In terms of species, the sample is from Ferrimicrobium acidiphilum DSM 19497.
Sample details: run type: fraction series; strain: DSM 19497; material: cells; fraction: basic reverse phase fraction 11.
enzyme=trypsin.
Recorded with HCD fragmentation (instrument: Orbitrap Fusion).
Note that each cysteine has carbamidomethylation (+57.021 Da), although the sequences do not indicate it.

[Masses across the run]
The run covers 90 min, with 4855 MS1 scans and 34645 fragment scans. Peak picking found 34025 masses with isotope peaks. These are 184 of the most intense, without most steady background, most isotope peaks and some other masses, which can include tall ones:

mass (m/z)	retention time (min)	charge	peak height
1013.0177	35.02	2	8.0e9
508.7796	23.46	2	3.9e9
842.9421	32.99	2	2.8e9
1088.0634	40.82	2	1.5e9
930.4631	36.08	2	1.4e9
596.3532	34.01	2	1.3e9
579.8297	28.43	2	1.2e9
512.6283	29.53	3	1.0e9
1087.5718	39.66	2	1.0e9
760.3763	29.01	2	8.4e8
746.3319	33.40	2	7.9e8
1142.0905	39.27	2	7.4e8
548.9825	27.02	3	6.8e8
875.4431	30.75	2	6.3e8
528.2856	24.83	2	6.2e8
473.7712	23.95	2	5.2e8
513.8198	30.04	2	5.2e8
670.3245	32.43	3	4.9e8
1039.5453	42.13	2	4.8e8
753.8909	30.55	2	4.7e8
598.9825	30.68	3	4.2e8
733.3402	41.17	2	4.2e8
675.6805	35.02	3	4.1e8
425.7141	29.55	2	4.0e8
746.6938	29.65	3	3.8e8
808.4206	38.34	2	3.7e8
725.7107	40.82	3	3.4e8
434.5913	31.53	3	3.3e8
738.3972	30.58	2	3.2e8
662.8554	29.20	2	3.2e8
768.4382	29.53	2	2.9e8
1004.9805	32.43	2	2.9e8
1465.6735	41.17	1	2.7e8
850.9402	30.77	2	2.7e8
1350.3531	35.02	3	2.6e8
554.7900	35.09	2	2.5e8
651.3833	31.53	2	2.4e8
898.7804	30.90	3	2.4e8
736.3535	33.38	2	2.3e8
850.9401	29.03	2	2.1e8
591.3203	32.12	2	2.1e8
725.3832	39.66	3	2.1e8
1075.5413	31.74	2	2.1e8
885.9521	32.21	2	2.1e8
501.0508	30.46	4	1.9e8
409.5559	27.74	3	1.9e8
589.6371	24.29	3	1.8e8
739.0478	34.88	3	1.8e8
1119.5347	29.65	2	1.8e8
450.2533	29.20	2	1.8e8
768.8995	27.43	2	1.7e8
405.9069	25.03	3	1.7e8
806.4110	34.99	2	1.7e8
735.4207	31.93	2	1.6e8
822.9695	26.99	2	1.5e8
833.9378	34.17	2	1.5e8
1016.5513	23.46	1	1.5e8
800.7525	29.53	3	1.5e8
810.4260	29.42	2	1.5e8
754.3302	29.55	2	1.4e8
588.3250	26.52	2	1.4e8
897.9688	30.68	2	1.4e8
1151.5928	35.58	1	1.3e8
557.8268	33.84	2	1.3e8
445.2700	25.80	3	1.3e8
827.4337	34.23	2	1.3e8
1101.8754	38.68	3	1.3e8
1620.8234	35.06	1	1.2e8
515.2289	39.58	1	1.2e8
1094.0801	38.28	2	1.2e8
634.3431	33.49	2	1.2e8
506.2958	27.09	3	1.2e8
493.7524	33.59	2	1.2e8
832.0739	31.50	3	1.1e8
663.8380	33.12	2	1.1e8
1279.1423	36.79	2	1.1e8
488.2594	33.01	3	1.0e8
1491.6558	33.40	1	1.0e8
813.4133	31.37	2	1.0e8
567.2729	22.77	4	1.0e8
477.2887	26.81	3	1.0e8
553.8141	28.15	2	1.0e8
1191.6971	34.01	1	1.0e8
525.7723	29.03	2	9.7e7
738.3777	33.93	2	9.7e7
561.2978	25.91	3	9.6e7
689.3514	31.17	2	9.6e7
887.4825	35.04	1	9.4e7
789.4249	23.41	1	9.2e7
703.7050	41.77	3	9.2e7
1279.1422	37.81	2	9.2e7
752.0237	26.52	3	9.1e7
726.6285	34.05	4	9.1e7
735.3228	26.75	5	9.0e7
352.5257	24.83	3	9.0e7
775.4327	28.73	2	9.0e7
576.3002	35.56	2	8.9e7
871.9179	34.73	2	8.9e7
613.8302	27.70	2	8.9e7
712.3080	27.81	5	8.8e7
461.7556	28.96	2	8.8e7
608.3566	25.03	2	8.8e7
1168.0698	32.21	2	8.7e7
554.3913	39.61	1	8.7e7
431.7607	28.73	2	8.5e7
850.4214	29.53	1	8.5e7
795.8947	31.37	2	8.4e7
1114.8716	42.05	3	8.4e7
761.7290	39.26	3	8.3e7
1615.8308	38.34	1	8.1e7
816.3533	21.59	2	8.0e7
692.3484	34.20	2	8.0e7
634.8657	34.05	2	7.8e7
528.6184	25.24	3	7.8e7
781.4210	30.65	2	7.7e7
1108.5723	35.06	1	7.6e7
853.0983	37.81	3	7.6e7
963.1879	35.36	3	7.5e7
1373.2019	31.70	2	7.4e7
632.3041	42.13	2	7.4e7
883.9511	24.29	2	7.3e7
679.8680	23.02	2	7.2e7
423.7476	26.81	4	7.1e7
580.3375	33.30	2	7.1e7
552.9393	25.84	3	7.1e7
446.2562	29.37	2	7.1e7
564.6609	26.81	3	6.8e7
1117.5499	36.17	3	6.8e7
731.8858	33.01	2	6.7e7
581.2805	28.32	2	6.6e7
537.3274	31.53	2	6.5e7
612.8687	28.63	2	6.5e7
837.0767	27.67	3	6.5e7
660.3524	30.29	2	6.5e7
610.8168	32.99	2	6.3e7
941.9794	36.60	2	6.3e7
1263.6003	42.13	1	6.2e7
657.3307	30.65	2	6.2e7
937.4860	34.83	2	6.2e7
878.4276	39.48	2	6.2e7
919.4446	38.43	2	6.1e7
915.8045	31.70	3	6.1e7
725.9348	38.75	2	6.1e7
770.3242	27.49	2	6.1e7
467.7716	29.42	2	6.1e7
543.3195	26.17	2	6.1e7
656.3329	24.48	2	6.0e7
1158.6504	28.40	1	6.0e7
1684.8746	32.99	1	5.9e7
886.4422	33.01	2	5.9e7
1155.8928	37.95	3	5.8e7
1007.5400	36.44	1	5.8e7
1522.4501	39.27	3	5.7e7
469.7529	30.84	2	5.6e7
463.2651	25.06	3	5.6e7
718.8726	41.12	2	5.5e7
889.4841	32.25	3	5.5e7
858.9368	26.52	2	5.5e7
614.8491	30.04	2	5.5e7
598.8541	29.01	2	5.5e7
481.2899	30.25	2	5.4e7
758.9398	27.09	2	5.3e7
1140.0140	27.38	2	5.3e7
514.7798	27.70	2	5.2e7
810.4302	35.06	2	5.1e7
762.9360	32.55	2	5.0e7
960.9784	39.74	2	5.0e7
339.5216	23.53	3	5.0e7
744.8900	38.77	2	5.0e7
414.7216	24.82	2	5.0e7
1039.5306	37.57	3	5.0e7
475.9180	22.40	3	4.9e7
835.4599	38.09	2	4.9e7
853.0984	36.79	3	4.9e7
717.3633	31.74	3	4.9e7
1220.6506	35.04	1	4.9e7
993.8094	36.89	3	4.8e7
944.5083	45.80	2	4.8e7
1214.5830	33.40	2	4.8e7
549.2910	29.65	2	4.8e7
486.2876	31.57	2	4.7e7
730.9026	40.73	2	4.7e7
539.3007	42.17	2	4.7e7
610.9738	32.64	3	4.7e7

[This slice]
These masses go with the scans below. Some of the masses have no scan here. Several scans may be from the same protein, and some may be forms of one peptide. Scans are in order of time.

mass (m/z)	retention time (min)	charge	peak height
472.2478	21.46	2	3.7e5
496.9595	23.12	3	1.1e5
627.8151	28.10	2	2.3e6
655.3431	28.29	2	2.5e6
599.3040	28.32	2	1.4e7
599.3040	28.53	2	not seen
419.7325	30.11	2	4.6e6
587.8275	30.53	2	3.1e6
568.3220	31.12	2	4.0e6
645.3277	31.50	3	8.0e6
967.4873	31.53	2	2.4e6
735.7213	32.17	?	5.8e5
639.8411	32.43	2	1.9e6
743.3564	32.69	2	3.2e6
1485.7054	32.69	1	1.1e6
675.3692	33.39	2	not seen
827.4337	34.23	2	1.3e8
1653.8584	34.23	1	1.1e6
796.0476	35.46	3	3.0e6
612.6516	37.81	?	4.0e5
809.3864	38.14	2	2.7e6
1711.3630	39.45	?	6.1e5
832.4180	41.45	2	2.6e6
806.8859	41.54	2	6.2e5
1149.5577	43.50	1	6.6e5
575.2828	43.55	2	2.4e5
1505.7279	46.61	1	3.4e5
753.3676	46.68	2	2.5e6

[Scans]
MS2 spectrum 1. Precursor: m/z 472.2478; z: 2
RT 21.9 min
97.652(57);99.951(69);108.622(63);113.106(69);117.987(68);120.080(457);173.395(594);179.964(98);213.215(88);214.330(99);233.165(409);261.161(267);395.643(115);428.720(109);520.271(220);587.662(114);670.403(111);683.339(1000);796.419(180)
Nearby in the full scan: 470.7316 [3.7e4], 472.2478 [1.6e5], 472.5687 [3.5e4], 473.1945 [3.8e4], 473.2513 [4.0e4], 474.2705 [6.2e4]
Candidate: FLYAQSSK, probability 90%
From: Bacterial extracellular solute-binding protein (FEAC_02050, A0A0D8FX36)
Fragment matches: 120.08 imm(F), 233.17 a2, 261.16 b2, 520.27 y5, 683.34 y6, 796.42 y7

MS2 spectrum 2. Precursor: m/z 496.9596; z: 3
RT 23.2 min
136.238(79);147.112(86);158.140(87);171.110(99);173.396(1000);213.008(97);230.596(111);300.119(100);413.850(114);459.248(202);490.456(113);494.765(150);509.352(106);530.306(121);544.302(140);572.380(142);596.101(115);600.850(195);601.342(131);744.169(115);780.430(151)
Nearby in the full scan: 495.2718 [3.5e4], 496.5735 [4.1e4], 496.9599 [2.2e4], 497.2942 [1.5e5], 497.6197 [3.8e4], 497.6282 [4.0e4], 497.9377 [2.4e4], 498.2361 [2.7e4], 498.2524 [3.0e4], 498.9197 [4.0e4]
Candidate: Q[+0.9840]GRPLGLGHAVLAAK, probability 85%
From: UTP--glucose-1-phosphate uridylyltransferase (gtaB, A0A0D8FWZ8)
Fragment matches: 147.11 y1, 459.25 b9++, 494.77 b10++, 544.30 b11++, 572.38 y6, 600.85 b12++, 780.43 b8

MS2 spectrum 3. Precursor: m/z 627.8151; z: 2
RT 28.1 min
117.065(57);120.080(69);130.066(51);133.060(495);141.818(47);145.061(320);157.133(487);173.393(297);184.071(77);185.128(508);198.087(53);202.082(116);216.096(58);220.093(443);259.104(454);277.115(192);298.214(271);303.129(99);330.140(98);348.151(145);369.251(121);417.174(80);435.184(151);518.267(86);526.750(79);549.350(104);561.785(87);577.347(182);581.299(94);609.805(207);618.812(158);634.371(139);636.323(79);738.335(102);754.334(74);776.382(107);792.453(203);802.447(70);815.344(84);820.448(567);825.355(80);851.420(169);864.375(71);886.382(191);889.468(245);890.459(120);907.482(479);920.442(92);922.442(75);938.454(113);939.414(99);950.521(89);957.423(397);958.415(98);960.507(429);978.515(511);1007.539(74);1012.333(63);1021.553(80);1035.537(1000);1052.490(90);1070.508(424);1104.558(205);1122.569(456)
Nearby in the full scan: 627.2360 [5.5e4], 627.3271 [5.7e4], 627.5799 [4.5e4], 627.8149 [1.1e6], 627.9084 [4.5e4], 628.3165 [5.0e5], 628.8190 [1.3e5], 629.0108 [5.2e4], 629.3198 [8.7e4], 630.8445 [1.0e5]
Candidate: ALLAAHGWSAGSGG, probability 99%
From: Bacterial extracellular solute-binding protein (FEAC_02050, A0A0D8FX36)
Fragment matches: 117.07 internal GS-CO, 133.06 y2, 145.06 internal GS, 157.13 a2, 185.13 b2, 198.09 internal SAG-H2O, 202.08 y3-H2O, 216.10 internal SAG, 220.09 y3, 259.10 y4-H2O, 277.12 y4, 298.21 b3, 303.13 internal SAGS, 330.14 y5-H2O, 348.15 y5, 369.25 b4, 417.17 y6-H2O, 435.18 y6, 518.27 b11++, 526.75 y12-H2O++, 549.35 a6, 561.79 b12++, 577.35 b6, 581.30 b13-H2O++, 618.81 parent-H2O++, 634.37 b7, 792.45 a8, 802.45 b8-H2O, 815.34 y9, 820.45 b8, 886.38 y10, 889.47 b9-H2O, 907.48 b9, 939.41 y11-H2O, 950.52 a10, 957.42 y11, 960.51 b10-H2O, 978.52 b10, 1007.54 a11, 1035.54 b11, 1052.49 y12-H2O, 1070.51 y12, 1104.56 b12-H2O, 1122.57 b12

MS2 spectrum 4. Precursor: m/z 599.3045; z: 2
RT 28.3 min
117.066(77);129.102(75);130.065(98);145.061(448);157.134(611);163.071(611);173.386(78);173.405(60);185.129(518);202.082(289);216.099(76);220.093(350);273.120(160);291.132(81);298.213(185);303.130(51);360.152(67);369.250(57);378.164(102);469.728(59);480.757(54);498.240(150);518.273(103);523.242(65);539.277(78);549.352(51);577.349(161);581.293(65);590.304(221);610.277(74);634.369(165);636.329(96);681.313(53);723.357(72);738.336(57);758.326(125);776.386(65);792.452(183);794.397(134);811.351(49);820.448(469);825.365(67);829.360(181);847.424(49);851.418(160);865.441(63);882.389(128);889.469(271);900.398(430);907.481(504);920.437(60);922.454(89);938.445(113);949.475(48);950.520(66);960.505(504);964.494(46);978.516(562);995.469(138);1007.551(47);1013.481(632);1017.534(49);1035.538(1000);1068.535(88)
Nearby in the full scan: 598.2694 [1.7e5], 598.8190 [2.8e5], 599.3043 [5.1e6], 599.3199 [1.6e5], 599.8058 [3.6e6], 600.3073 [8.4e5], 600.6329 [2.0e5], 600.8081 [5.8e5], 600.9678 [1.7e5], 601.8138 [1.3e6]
Against scan 3, this peptide measures about 57.02 Da lighter. The peaks in common include scan 3's b4, b6, b7, b8, b9, b10, b11 and b11++. Moved by the same mass: scan 3's y3 to 163.07 (y2 here), y4 to 220.09 (y3 here), y5 to 291.13 (y4 here), y6 to 378.16 (y5 here), y9 to 758.33 (y8 here).
Candidate: ALLAAHGWSAGSG, probability 99%
From: Bacterial extracellular solute-binding protein (FEAC_02050, A0A0D8FX36)
Fragment matches: 145.06 y2-H2O, 157.13 a2, 163.07 y2, 185.13 b2, 202.08 y3-H2O, 216.10 internal SAG, 220.09 y3, 273.12 y4-H2O, 291.13 y4, 298.21 b3, 303.13 internal SAGS, 360.15 y5-H2O, 369.25 b4, 378.16 y5, 480.76 b10-H2O++, 498.24 y11-H2O++, 518.27 b11++, 549.35 a6, 577.35 b6, 590.30 parent-H2O++, 634.37 b7, 758.33 y8, 792.45 a8, 811.35 y9-H2O, 820.45 b8, 829.36 y9, 882.39 y10-H2O, 889.47 b9-H2O, 900.40 y10, 907.48 b9, 950.52 a10, 960.51 b10-H2O, 978.52 b10, 995.47 y11-H2O, 1007.55 a11, 1013.48 y11, 1017.53 b11-H2O, 1035.54 b11

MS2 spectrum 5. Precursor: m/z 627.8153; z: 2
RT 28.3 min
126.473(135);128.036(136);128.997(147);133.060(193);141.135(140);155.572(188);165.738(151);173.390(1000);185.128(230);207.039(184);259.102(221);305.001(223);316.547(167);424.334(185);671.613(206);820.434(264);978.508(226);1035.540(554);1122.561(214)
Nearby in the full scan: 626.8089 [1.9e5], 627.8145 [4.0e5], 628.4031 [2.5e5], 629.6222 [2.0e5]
The same precursor as scan 3 and at about the same time. The peaks in common include that scan's b2, b8, b10, b11, b12 and y2.
Candidate: ALLAAHGWSAGSGG, probability 85%
From: Bacterial extracellular solute-binding protein (FEAC_02050, A0A0D8FX36)
Fragment matches: 133.06 y2, 185.13 b2, 259.10 y4-H2O, 820.43 b8, 978.51 b10, 1035.54 b11, 1122.56 b12

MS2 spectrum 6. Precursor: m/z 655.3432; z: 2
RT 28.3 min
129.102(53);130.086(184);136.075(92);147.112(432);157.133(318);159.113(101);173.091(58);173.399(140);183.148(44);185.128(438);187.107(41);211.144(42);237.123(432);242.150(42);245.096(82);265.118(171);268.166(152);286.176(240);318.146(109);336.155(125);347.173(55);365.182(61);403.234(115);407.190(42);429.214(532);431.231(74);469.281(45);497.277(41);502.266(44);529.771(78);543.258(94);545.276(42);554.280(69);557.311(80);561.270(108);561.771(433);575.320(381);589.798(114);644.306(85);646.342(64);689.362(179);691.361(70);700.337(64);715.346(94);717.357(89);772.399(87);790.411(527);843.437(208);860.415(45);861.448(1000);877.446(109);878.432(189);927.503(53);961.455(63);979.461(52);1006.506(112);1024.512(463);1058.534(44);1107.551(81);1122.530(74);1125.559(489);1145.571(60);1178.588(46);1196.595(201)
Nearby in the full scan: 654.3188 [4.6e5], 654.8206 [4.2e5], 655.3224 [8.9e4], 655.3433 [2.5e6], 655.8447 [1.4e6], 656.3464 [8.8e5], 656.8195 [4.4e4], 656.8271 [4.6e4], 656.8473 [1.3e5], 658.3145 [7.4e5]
Candidate: LATYATNPLW[+31.9898]K, probability 90%
From: Bacterial extracellular solute-binding protein (FEAC_02050, A0A0D8FX36)
Fragment matches: 129.10 y1-H2O, 130.09 y1-NH3, 136.08 imm(Y), 147.11 y1, 157.13 a2, 173.09 internal AT, 183.15 internal PL-CO, 185.13 b2, 211.14 internal PL, 237.12 internal TY-CO, 265.12 internal TY, 268.17 b3-H2O, 286.18 b3, 318.15 internal ATY-H2O, 336.16 internal ATY, 347.17 y2-H2O, 365.18 y2, 407.19 internal ATYA, 429.21 internal PLW[+31.9898], 431.23 y7++, 502.27 b5-H2O, 543.26 internal NPLW[+31.9898], 554.28 y9-H2O++, 557.31 y4-H2O, 575.32 y4, 589.80 y10-H2O++, 646.34 parent-H2O++, 689.36 y5, 717.36 b7-H2O, 772.40 y6-H2O, 790.41 y6, 843.44 y7-H2O, 861.45 y7, 927.50 b9-H2O, 1006.51 y8-H2O, 1024.51 y8, 1107.55 y9-H2O, 1125.56 y9, 1145.57 b10-H2O, 1178.59 y10-H2O, 1196.60 y10

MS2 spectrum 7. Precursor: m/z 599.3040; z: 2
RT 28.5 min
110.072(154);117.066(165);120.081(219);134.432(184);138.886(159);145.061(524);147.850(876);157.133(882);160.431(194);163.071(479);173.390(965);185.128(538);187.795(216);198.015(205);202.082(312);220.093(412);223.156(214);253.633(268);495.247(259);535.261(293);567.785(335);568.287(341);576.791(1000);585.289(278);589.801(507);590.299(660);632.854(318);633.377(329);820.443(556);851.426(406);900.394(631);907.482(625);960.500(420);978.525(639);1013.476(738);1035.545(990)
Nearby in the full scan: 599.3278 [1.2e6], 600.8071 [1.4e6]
Same precursor as scan 4 and at about the same time. Shared peaks include scan 4's b8, b9, b10, b11, y2, y3, y10 and y11.
Candidate: ALLAAHGWSAGSG, probability 99%
From: Bacterial extracellular solute-binding protein (FEAC_02050, A0A0D8FX36)
Fragment matches: 110.07 imm(H), 145.06 y2-H2O, 157.13 a2, 163.07 y2, 185.13 b2, 202.08 y3-H2O, 220.09 y3, 590.30 parent-H2O++, 820.44 b8, 900.39 y10, 907.48 b9, 960.50 b10-H2O, 978.53 b10, 1013.48 y11, 1035.55 b11

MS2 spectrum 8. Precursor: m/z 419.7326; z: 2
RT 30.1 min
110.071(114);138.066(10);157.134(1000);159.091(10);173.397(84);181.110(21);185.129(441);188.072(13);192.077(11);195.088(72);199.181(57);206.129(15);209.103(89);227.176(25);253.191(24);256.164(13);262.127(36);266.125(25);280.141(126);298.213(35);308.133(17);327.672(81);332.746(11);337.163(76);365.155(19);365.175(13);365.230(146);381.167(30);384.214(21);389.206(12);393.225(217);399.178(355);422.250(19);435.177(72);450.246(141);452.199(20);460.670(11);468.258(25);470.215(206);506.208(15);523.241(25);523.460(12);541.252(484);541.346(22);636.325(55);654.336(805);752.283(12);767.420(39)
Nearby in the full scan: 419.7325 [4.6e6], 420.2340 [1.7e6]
Compared with scan 7, this peptide measures about 359.14 Da lighter. The peaks in common include scan 7's b2. Shifted by that mass: scan 7's y10 to 541.25 (y5 here), y11 to 654.34 (y6 here).
Candidate: ALLAAHGW, probability 99%
From: Bacterial extracellular solute-binding protein (FEAC_02050, A0A0D8FX36)
Fragment matches: 110.07 imm(H), 157.13 a2, 159.09 imm(W), 181.11 internal AH-CO, 185.13 b2, 195.09 internal HG, 199.18 internal LL-CO, 209.10 internal AH, 227.18 internal LL, 256.16 internal LAA, 266.13 internal AHG, 280.14 internal AAH, 298.21 b3, 327.67 y6++, 337.16 internal AAHG, 381.17 y3-H2O, 384.21 y7++, 393.23 internal LAAH, 399.18 y3, 470.22 y4, 541.25 y5, 654.34 y6, 767.42 y7

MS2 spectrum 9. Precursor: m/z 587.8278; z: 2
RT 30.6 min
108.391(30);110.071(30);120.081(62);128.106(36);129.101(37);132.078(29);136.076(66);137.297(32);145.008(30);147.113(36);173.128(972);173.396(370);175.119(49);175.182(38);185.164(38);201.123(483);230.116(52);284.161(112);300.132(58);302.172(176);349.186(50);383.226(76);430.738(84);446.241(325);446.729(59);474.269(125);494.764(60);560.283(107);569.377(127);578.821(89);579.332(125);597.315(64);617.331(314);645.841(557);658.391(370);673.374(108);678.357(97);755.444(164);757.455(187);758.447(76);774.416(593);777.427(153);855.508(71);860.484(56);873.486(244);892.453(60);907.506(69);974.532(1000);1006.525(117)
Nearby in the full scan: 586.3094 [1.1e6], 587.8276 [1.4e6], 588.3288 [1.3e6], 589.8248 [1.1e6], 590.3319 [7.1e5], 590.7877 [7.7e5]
Candidate: TVTVTLNPW[+15.9949]K, probability 75%
From: Bacterial extracellular solute-binding protein (FEAC_02050, A0A0D8FX36), if the peptide is right
Fragment matches: 129.10 y1-H2O, 147.11 y1, 173.13 a2, 201.12 b2, 284.16 b3-H2O, 300.13 internal PW[+15.9949], 302.17 b3, 349.19 y2, 383.23 b4-H2O, 446.24 y3, 560.28 y4, 578.82 parent-H2O++, 673.37 y5, 774.42 y6, 873.49 y7, 974.53 y8

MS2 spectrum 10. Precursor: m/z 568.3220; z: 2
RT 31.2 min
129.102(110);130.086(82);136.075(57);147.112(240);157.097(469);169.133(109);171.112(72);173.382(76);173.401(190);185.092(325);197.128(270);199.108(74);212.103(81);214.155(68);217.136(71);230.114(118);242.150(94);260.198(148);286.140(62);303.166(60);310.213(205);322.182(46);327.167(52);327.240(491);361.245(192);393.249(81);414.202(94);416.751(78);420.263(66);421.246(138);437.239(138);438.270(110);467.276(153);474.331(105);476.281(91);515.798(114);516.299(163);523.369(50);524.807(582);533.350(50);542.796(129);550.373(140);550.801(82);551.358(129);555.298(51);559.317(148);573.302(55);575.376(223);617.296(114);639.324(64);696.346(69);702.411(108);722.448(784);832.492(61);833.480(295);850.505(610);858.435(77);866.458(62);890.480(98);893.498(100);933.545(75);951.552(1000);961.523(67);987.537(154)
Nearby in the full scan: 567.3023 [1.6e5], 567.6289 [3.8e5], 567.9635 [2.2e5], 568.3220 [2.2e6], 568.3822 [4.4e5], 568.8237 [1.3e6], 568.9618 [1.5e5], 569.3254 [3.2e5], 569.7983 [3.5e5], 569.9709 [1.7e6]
Candidate: SPTQFTLTLK, probability 99%
From: Bacterial extracellular solute-binding protein (FEAC_02050, A0A0D8FX36)
Fragment matches: 129.10 y1-H2O, 130.09 y1-NH3, 147.11 y1, 157.10 a2, 171.11 internal PT-CO, 185.09 b2, 199.11 internal PT, 212.10 internal TQ-H2O, 230.11 internal TQ, 260.20 y2, 286.14 b3, 327.17 internal PTQ, 361.25 y3, 414.20 b4, 416.75 y7-H2O++, 467.28 y8-H2O++, 474.33 y4, 476.28 y8++, 515.80 y9-H2O++, 516.30 y9-NH3++, 524.81 y9++, 559.32 parent-H2O++, 575.38 y5, 722.45 y6, 832.49 y7-H2O, 833.48 y7-NH3, 850.51 y7, 858.44 b8-H2O, 933.55 y8-H2O, 951.55 y8

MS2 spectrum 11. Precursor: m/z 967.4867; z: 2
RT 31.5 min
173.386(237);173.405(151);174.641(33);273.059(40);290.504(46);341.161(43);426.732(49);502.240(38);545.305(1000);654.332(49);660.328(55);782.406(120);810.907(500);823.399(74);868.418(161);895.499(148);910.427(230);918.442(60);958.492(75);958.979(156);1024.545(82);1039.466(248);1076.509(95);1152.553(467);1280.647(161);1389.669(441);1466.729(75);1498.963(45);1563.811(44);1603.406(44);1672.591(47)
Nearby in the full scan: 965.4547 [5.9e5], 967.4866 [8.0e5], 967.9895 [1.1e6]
Candidate: VVDGPWKLQ[+0.9840]SYDPTTAR, probability 99%
From: Bacterial extracellular solute-binding protein (FEAC_02050, A0A0D8FX36)
Fragment matches: 341.16 internal GPW, 545.31 y5, 654.33 b6, 660.33 y6, 810.91 y14++, 823.40 y7, 868.42 y15++, 895.50 b8, 910.43 y8, 958.49 parent-H2O++, 958.98 parent-NH3++, 1024.55 b9, 1039.47 y9, 1152.55 y10, 1280.65 y11, 1389.67 b12, 1466.73 y12

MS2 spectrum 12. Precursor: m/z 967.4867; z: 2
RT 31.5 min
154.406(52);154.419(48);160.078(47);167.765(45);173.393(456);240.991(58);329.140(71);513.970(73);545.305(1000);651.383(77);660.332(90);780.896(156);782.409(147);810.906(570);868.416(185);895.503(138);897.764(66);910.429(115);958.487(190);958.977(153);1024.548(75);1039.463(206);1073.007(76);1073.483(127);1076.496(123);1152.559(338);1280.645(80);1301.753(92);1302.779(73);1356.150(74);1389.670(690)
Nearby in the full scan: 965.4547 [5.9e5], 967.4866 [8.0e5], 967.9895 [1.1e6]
The same precursor as scan 11 and at about the same time. The peaks in common include that scan's y5, y6, y8, y9, y10, y11, y14++ and y15++.
Candidate: VVDGPWKLQ[+0.9840]SYDPTTAR, probability 99%
From: Bacterial extracellular solute-binding protein (FEAC_02050, A0A0D8FX36)
Fragment matches: 545.31 y5, 660.33 y6, 810.91 y14++, 868.42 y15++, 895.50 b8, 910.43 y8, 958.49 parent-H2O++, 958.98 parent-NH3++, 1024.55 b9, 1039.46 y9, 1152.56 y10, 1280.65 y11, 1389.67 b12

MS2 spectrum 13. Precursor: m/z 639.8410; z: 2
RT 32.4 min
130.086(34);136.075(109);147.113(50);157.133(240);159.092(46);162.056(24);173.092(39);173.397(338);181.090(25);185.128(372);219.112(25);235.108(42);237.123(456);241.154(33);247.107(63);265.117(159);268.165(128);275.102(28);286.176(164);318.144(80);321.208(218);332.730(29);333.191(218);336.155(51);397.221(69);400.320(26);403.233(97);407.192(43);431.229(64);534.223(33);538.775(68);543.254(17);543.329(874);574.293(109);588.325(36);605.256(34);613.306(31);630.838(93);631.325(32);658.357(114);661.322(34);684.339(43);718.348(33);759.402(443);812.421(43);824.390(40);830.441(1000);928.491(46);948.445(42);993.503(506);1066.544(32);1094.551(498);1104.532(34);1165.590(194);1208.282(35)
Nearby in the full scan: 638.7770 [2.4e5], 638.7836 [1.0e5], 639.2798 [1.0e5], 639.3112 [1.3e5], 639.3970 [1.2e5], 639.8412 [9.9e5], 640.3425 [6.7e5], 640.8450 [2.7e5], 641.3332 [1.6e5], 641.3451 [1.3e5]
Relative to scan 6, the neutral mass is about 31.00 Da lighter. The peaks in common include that scan's b2, b3 and y1. Moved by the same mass: that scan's y5 to 658.36, y6 to 759.40, y7 to 830.44, y8 to 993.50, y9 to 1094.55.
Candidate: LATYATN[+0.9840]PLWK, probability 99%
From: Bacterial extracellular solute-binding protein (FEAC_02050, A0A0D8FX36)
Fragment matches: 130.09 y1-NH3, 136.08 imm(Y), 147.11 y1, 157.13 a2, 159.09 imm(W), 173.09 internal AT, 185.13 b2, 235.11 internal YA, 237.12 internal TY-CO, 247.11 internal TY-H2O, 265.12 internal TY, 268.17 b3-H2O, 286.18 b3, 318.14 internal ATY-H2O, 333.19 y2, 336.16 internal ATY, 397.22 internal PLW, 407.19 internal ATYA, 431.23 b4-H2O, 538.78 y9-H2O++, 543.33 y4, 574.29 y10-H2O++, 630.84 parent-H2O++, 631.33 parent-NH3++, 658.36 y5, 718.35 b7-H2O, 759.40 y6, 812.42 y7-H2O, 830.44 y7, 993.50 y8, 1094.55 y9, 1165.59 y10

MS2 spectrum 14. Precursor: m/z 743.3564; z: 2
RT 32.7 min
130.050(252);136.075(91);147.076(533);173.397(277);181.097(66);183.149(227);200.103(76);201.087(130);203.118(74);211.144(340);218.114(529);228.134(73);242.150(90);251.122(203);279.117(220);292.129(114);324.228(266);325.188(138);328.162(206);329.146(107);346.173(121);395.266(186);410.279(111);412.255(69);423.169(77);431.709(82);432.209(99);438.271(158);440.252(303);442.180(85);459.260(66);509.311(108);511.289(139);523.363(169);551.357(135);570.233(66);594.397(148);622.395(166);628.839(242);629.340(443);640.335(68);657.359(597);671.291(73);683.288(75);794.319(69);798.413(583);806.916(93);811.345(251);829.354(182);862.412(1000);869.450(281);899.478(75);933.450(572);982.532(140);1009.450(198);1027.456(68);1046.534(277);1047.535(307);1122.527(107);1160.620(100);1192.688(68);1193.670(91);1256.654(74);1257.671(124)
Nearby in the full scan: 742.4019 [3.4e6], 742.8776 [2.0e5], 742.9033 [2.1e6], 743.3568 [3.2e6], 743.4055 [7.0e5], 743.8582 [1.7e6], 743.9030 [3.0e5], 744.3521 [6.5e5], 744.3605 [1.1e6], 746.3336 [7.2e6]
Candidate: FMYQTGTPTLQAQ, probability 99%
From: Bacterial extracellular solute-binding protein (FEAC_02050, A0A0D8FX36)
Fragment matches: 130.05 y1-NH3, 136.08 imm(Y), 147.08 y1, 200.10 y2-H2O, 201.09 y2-NH3, 218.11 y2, 251.12 a2, 279.12 b2, 328.16 y3-H2O, 329.15 y3-NH3, 346.17 y3, 423.17 internal MYQ, 440.25 internal PTLQ, 442.18 b3, 459.26 y4, 511.29 internal PTLQA, 570.23 b4, 640.34 y6-NH3, 657.36 y6, 671.29 b5, 798.41 y8-NH3, 811.35 b7-H2O, 829.35 b7, 1009.45 b9-H2O, 1027.46 b9, 1122.53 b10-H2O

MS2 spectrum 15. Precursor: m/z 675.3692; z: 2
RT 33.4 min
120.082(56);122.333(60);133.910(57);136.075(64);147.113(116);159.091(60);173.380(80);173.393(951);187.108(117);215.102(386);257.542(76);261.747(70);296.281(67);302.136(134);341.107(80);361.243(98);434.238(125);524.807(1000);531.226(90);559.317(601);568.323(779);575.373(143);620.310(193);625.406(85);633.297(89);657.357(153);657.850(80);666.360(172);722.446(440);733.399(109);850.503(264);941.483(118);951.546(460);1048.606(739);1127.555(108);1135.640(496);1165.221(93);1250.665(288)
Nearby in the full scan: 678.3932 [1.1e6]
Relative to scan 10, this peptide measures about 214.09 Da heavier. Recurring here: scan 10's y1, y3, y5, y6, y7, y8 and y9++.
Candidate: VDSPTQFTLTLK, probability 99%
From: Bacterial extracellular solute-binding protein (FEAC_02050, A0A0D8FX36)
Fragment matches: 120.08 imm(F), 147.11 y1, 187.11 a2, 215.10 b2, 302.14 b3, 361.24 y3, 524.81 y9++, 559.32 y10-H2O++, 568.32 y10++, 575.37 y5, 666.36 parent-H2O++, 722.45 y6, 850.50 y7, 951.55 y8, 1048.61 y9, 1135.64 y10, 1250.67 y11

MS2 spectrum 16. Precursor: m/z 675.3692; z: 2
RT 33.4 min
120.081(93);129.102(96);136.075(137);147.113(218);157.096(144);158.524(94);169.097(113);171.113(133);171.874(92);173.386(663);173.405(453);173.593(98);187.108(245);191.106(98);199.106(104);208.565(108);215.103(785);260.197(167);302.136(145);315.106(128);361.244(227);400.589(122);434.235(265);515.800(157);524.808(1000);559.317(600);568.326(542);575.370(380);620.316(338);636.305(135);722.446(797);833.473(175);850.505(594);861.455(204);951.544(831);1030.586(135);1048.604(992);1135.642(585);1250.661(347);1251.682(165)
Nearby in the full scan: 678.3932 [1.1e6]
Same precursor as scan 15 and at about the same time. Recurring here: scan 15's y6, y7, y8, y9, y9++, y10, y10++ and y11.
Candidate: VDSPTQFTLTLK, probability 99%
From: Bacterial extracellular solute-binding protein (FEAC_02050, A0A0D8FX36)
Fragment matches: 120.08 imm(F), 129.10 y1-H2O, 147.11 y1, 171.11 internal PT-CO, 187.11 a2, 199.11 internal PT, 215.10 b2, 260.20 y2, 302.14 b3, 361.24 y3, 515.80 y9-H2O++, 524.81 y9++, 559.32 y10-H2O++, 568.33 y10++, 575.37 y5, 722.45 y6, 833.47 y7-NH3, 850.51 y7, 951.54 y8, 1030.59 y9-H2O, 1048.60 y9, 1135.64 y10, 1250.66 y11

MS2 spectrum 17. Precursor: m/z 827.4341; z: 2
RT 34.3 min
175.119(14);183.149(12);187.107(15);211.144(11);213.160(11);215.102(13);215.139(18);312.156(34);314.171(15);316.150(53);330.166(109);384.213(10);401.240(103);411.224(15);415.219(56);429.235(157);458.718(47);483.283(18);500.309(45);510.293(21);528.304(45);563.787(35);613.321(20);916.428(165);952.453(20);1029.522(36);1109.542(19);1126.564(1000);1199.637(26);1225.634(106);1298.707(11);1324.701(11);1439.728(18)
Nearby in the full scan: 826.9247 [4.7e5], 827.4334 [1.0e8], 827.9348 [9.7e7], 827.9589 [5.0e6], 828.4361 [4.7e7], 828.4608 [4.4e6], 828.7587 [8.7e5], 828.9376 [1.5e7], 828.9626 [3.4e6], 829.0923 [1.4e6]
Candidate: LTDVVPLPQQSWDR, probability 99%
From: Bacterial extracellular solute-binding protein (FEAC_02050, A0A0D8FX36)
Fragment matches: 175.12 y1, 183.15 internal PL-CO, 187.11 internal DV-CO, 211.14 internal PL, 215.10 internal DV, 215.14 b2, 312.16 b3-H2O, 314.17 internal DVV, 316.15 internal TDV, 330.17 b3, 401.24 a4, 411.22 b4-H2O, 415.22 internal TDVV, 429.24 b4, 458.72 y7++, 500.31 a5, 510.29 b5-H2O, 528.30 b5, 563.79 y9++, 613.32 y10++, 916.43 y7, 1109.54 y9-NH3, 1126.56 y9, 1225.63 y10, 1324.70 y11, 1439.73 y12

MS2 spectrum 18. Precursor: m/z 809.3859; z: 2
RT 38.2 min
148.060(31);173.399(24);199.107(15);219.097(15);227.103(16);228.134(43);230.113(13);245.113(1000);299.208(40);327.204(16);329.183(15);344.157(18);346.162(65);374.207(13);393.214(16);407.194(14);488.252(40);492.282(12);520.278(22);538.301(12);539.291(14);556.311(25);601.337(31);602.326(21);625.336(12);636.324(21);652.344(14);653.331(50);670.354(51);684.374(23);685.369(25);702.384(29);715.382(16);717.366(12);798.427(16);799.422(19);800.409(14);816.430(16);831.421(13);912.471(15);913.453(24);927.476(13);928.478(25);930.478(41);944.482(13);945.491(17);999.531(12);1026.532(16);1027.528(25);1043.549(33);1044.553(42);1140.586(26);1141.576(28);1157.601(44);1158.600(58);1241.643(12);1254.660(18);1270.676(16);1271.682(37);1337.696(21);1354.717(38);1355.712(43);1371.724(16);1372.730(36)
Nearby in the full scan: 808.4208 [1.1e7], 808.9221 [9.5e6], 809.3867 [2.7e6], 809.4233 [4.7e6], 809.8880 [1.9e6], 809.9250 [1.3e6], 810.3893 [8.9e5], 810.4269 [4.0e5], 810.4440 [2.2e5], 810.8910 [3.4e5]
Candidate: LSGYVLESFSSQTAE, probability 60%
From: Bacterial extracellular solute-binding protein (FEAC_02050, A0A0D8FX36), if the peptide is right
Fragment matches: 148.06 y1, 219.10 y2, 492.28 a5, 520.28 b5, 831.42 b8-H2O

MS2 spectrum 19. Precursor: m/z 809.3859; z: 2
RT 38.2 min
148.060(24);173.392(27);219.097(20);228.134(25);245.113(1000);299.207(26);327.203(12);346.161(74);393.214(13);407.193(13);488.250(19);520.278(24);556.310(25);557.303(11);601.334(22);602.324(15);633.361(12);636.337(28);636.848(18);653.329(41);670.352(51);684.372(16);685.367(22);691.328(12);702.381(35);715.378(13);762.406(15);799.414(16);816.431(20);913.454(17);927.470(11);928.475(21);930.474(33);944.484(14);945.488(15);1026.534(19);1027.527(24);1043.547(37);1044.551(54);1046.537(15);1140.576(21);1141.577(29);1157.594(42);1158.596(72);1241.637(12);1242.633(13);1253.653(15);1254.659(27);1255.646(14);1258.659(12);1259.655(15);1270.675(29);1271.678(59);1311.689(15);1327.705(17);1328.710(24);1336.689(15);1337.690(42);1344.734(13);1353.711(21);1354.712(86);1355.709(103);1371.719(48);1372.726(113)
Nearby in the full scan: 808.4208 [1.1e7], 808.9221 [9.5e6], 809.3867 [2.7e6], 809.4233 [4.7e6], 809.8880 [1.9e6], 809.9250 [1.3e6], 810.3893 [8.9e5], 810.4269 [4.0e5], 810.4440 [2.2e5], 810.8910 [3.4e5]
Candidate: LSGYVLESFSSQTAE, probability 80%
From: Bacterial extracellular solute-binding protein (FEAC_02050, A0A0D8FX36), if the peptide is right
Fragment matches: 148.06 y1, 219.10 y2, 520.28 b5, 633.36 b6, 762.41 b7

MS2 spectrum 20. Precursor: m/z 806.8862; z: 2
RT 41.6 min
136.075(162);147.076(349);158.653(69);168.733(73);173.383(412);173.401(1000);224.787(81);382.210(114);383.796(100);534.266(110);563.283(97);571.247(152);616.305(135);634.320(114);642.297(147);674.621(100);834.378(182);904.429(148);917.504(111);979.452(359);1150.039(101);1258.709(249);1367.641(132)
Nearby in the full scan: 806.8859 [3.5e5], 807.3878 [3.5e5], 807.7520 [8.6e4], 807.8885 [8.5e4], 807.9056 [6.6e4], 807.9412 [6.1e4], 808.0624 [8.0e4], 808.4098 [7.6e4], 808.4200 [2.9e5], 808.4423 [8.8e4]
Candidate: AGGYTIAPWATDYVQ, probability 90%
From: Bacterial extracellular solute-binding protein (FEAC_02050, A0A0D8FX36)
Fragment matches: 136.08 imm(Y), 147.08 y1, 563.28 b6, 571.25 internal PWATD, 616.31 b7-H2O, 634.32 b7, 979.45 y8

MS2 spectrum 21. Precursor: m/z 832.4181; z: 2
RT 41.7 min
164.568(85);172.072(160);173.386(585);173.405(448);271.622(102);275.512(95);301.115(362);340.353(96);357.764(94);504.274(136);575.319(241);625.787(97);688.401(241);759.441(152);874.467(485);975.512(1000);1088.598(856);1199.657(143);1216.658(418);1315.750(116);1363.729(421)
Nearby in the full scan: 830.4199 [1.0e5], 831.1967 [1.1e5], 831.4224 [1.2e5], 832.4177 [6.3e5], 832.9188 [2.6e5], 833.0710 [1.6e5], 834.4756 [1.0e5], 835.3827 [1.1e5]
Candidate: NGEFQLTDAIAELSR, probability 99%
From: UTP--glucose-1-phosphate uridylyltransferase (gtaB, A0A0D8FWZ8)
Fragment matches: 172.07 b2, 301.12 b3, 504.27 y4, 575.32 y5, 688.40 y6, 759.44 y7, 874.47 y8, 975.51 y9, 1088.60 y10, 1216.66 y11, 1363.73 y12

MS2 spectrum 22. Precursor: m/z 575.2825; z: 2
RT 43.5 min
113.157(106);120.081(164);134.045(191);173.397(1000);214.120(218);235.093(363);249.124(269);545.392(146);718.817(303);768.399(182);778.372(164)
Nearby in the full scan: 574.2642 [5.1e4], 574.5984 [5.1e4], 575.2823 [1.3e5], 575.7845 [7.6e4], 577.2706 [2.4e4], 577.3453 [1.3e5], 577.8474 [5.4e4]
Candidate: SAVNPLWFTD, probability 90%
From: Bacterial extracellular solute-binding protein (FEAC_02050, A0A0D8FX36)
Fragment matches: 120.08 imm(F), 134.05 y1, 235.09 y2, 768.40 b7, 778.37 y6

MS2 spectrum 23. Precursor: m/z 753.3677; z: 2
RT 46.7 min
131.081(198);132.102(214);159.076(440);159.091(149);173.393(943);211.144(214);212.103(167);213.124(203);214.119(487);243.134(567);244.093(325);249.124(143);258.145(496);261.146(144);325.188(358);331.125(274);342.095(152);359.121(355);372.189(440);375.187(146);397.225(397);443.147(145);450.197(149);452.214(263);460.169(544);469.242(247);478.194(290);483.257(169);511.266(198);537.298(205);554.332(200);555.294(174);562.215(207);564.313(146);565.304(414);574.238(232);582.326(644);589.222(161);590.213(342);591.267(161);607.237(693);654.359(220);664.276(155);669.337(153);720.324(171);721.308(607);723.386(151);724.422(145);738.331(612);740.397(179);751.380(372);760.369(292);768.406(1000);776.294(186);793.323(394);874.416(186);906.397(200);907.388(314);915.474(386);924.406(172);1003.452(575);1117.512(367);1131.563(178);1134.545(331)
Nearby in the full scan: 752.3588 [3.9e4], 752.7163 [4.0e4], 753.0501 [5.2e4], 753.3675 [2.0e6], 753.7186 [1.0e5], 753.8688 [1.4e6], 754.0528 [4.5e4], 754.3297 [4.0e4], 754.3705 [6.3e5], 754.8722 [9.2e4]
Against scan 22, the neutral mass is about 356.17 Da heavier. Recurring here: that scan's b7. Shifted by that mass: that scan's y2 to 591.27 (y5 here), y6 to 1134.55 (y9 here).
Candidate: SAVNPLWFTDNEL, probability 99%
From: Bacterial extracellular solute-binding protein (FEAC_02050, A0A0D8FX36)
Fragment matches: 131.08 a2, 132.10 y1, 159.08 b2, 159.09 imm(W), 211.14 internal PL, 212.10 internal NP, 214.12 internal VN, 243.13 y2-H2O, 244.09 internal NE, 249.12 internal FT, 258.15 b3, 261.15 y2, 325.19 internal NPL, 331.13 internal TDN, 359.12 internal DNE, 372.19 b4, 375.19 y3, 397.23 internal PLW, 452.21 b5-NH3, 460.17 internal TDNE, 469.24 b5, 478.19 internal FTDN, 511.27 internal NPLW, 554.33 a6, 564.31 b6-H2O, 565.30 b6-NH3, 574.24 y5-NH3, 582.33 b6, 591.27 y5, 720.32 y6-H2O, 721.31 y6-NH3, 738.33 y6, 751.38 b7-NH3, 760.37 internal PLWFTD, 768.41 b7, 906.40 y7-H2O, 907.39 y7-NH3, 915.47 b8, 924.41 y7, 1117.51 y9-NH3, 1131.56 b10, 1134.55 y9

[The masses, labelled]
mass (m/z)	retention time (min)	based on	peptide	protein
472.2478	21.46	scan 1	FLYAQSSK	Bacterial extracellular solute-binding protein (A0A0D8FX36)
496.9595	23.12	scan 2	Q[+0.9840]GRPLGLGHAVLAAK	gtaB
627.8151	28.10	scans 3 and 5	ALLAAHGWSAGSGG	Bacterial extracellular solute-binding protein (A0A0D8FX36)
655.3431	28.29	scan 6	LATYATNPLW[+31.9898]K	Bacterial extracellular solute-binding protein (A0A0D8FX36)
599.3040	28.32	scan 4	ALLAAHGWSAGSG	Bacterial extracellular solute-binding protein (A0A0D8FX36)
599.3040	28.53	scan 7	ALLAAHGWSAGSG	Bacterial extracellular solute-binding protein (A0A0D8FX36)
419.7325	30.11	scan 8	ALLAAHGW	Bacterial extracellular solute-binding protein (A0A0D8FX36)
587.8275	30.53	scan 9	TVTVTLNPW[+15.9949]K (uncertain)	Bacterial extracellular solute-binding protein (A0A0D8FX36), if the peptide is right
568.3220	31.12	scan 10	SPTQFTLTLK	Bacterial extracellular solute-binding protein (A0A0D8FX36)
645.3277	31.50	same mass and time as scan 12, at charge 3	VVDGPWKLQ[+0.9840]SYDPTTAR	Bacterial extracellular solute-binding protein (A0A0D8FX36)
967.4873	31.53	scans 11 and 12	VVDGPWKLQ[+0.9840]SYDPTTAR	Bacterial extracellular solute-binding protein (A0A0D8FX36)
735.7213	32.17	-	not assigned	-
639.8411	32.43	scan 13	LATYATN[+0.9840]PLWK	Bacterial extracellular solute-binding protein (A0A0D8FX36)
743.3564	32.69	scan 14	FMYQTGTPTLQAQ	Bacterial extracellular solute-binding protein (A0A0D8FX36)
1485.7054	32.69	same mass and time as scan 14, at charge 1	FMYQTGTPTLQAQ	Bacterial extracellular solute-binding protein (A0A0D8FX36)
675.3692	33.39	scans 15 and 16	VDSPTQFTLTLK	Bacterial extracellular solute-binding protein (A0A0D8FX36)
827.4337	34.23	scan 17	LTDVVPLPQQSWDR	Bacterial extracellular solute-binding protein (A0A0D8FX36)
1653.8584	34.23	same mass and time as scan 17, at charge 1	LTDVVPLPQQSWDR	Bacterial extracellular solute-binding protein (A0A0D8FX36)
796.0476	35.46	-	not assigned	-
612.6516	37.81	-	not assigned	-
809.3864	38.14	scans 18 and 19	LSGYVLESFSSQTAE (uncertain)	Bacterial extracellular solute-binding protein (A0A0D8FX36), if the peptide is right
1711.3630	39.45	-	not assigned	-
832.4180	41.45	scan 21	NGEFQLTDAIAELSR	gtaB
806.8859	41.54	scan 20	AGGYTIAPWATDYVQ	Bacterial extracellular solute-binding protein (A0A0D8FX36)
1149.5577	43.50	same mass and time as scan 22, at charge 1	SAVNPLWFTD	Bacterial extracellular solute-binding protein (A0A0D8FX36)
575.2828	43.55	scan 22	SAVNPLWFTD	Bacterial extracellular solute-binding protein (A0A0D8FX36)
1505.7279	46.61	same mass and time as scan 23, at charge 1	SAVNPLWFTDNEL	Bacterial extracellular solute-binding protein (A0A0D8FX36)
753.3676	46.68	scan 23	SAVNPLWFTDNEL	Bacterial extracellular solute-binding protein (A0A0D8FX36)

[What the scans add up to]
- Scans 1, 3, 4, 5, 6, 7, 8, 10, 11, 12, 13, 14, 15, 16, 17, 20, 22 and 23: 13 peptides of Bacterial extracellular solute-binding protein (FEAC_02050, A0A0D8FX36). These scans cover residues 164-201, 224-259, 317-331, 407-420 and 448-460 of its 605 residues. Scans 9, 18 and 19 may belong here too.
- Scans 2 and 21: 2 peptides of UTP--glucose-1-phosphate uridylyltransferase (gtaB, A0A0D8FWZ8). These scans cover residues 104-118 and 225-239 of its 294 residues.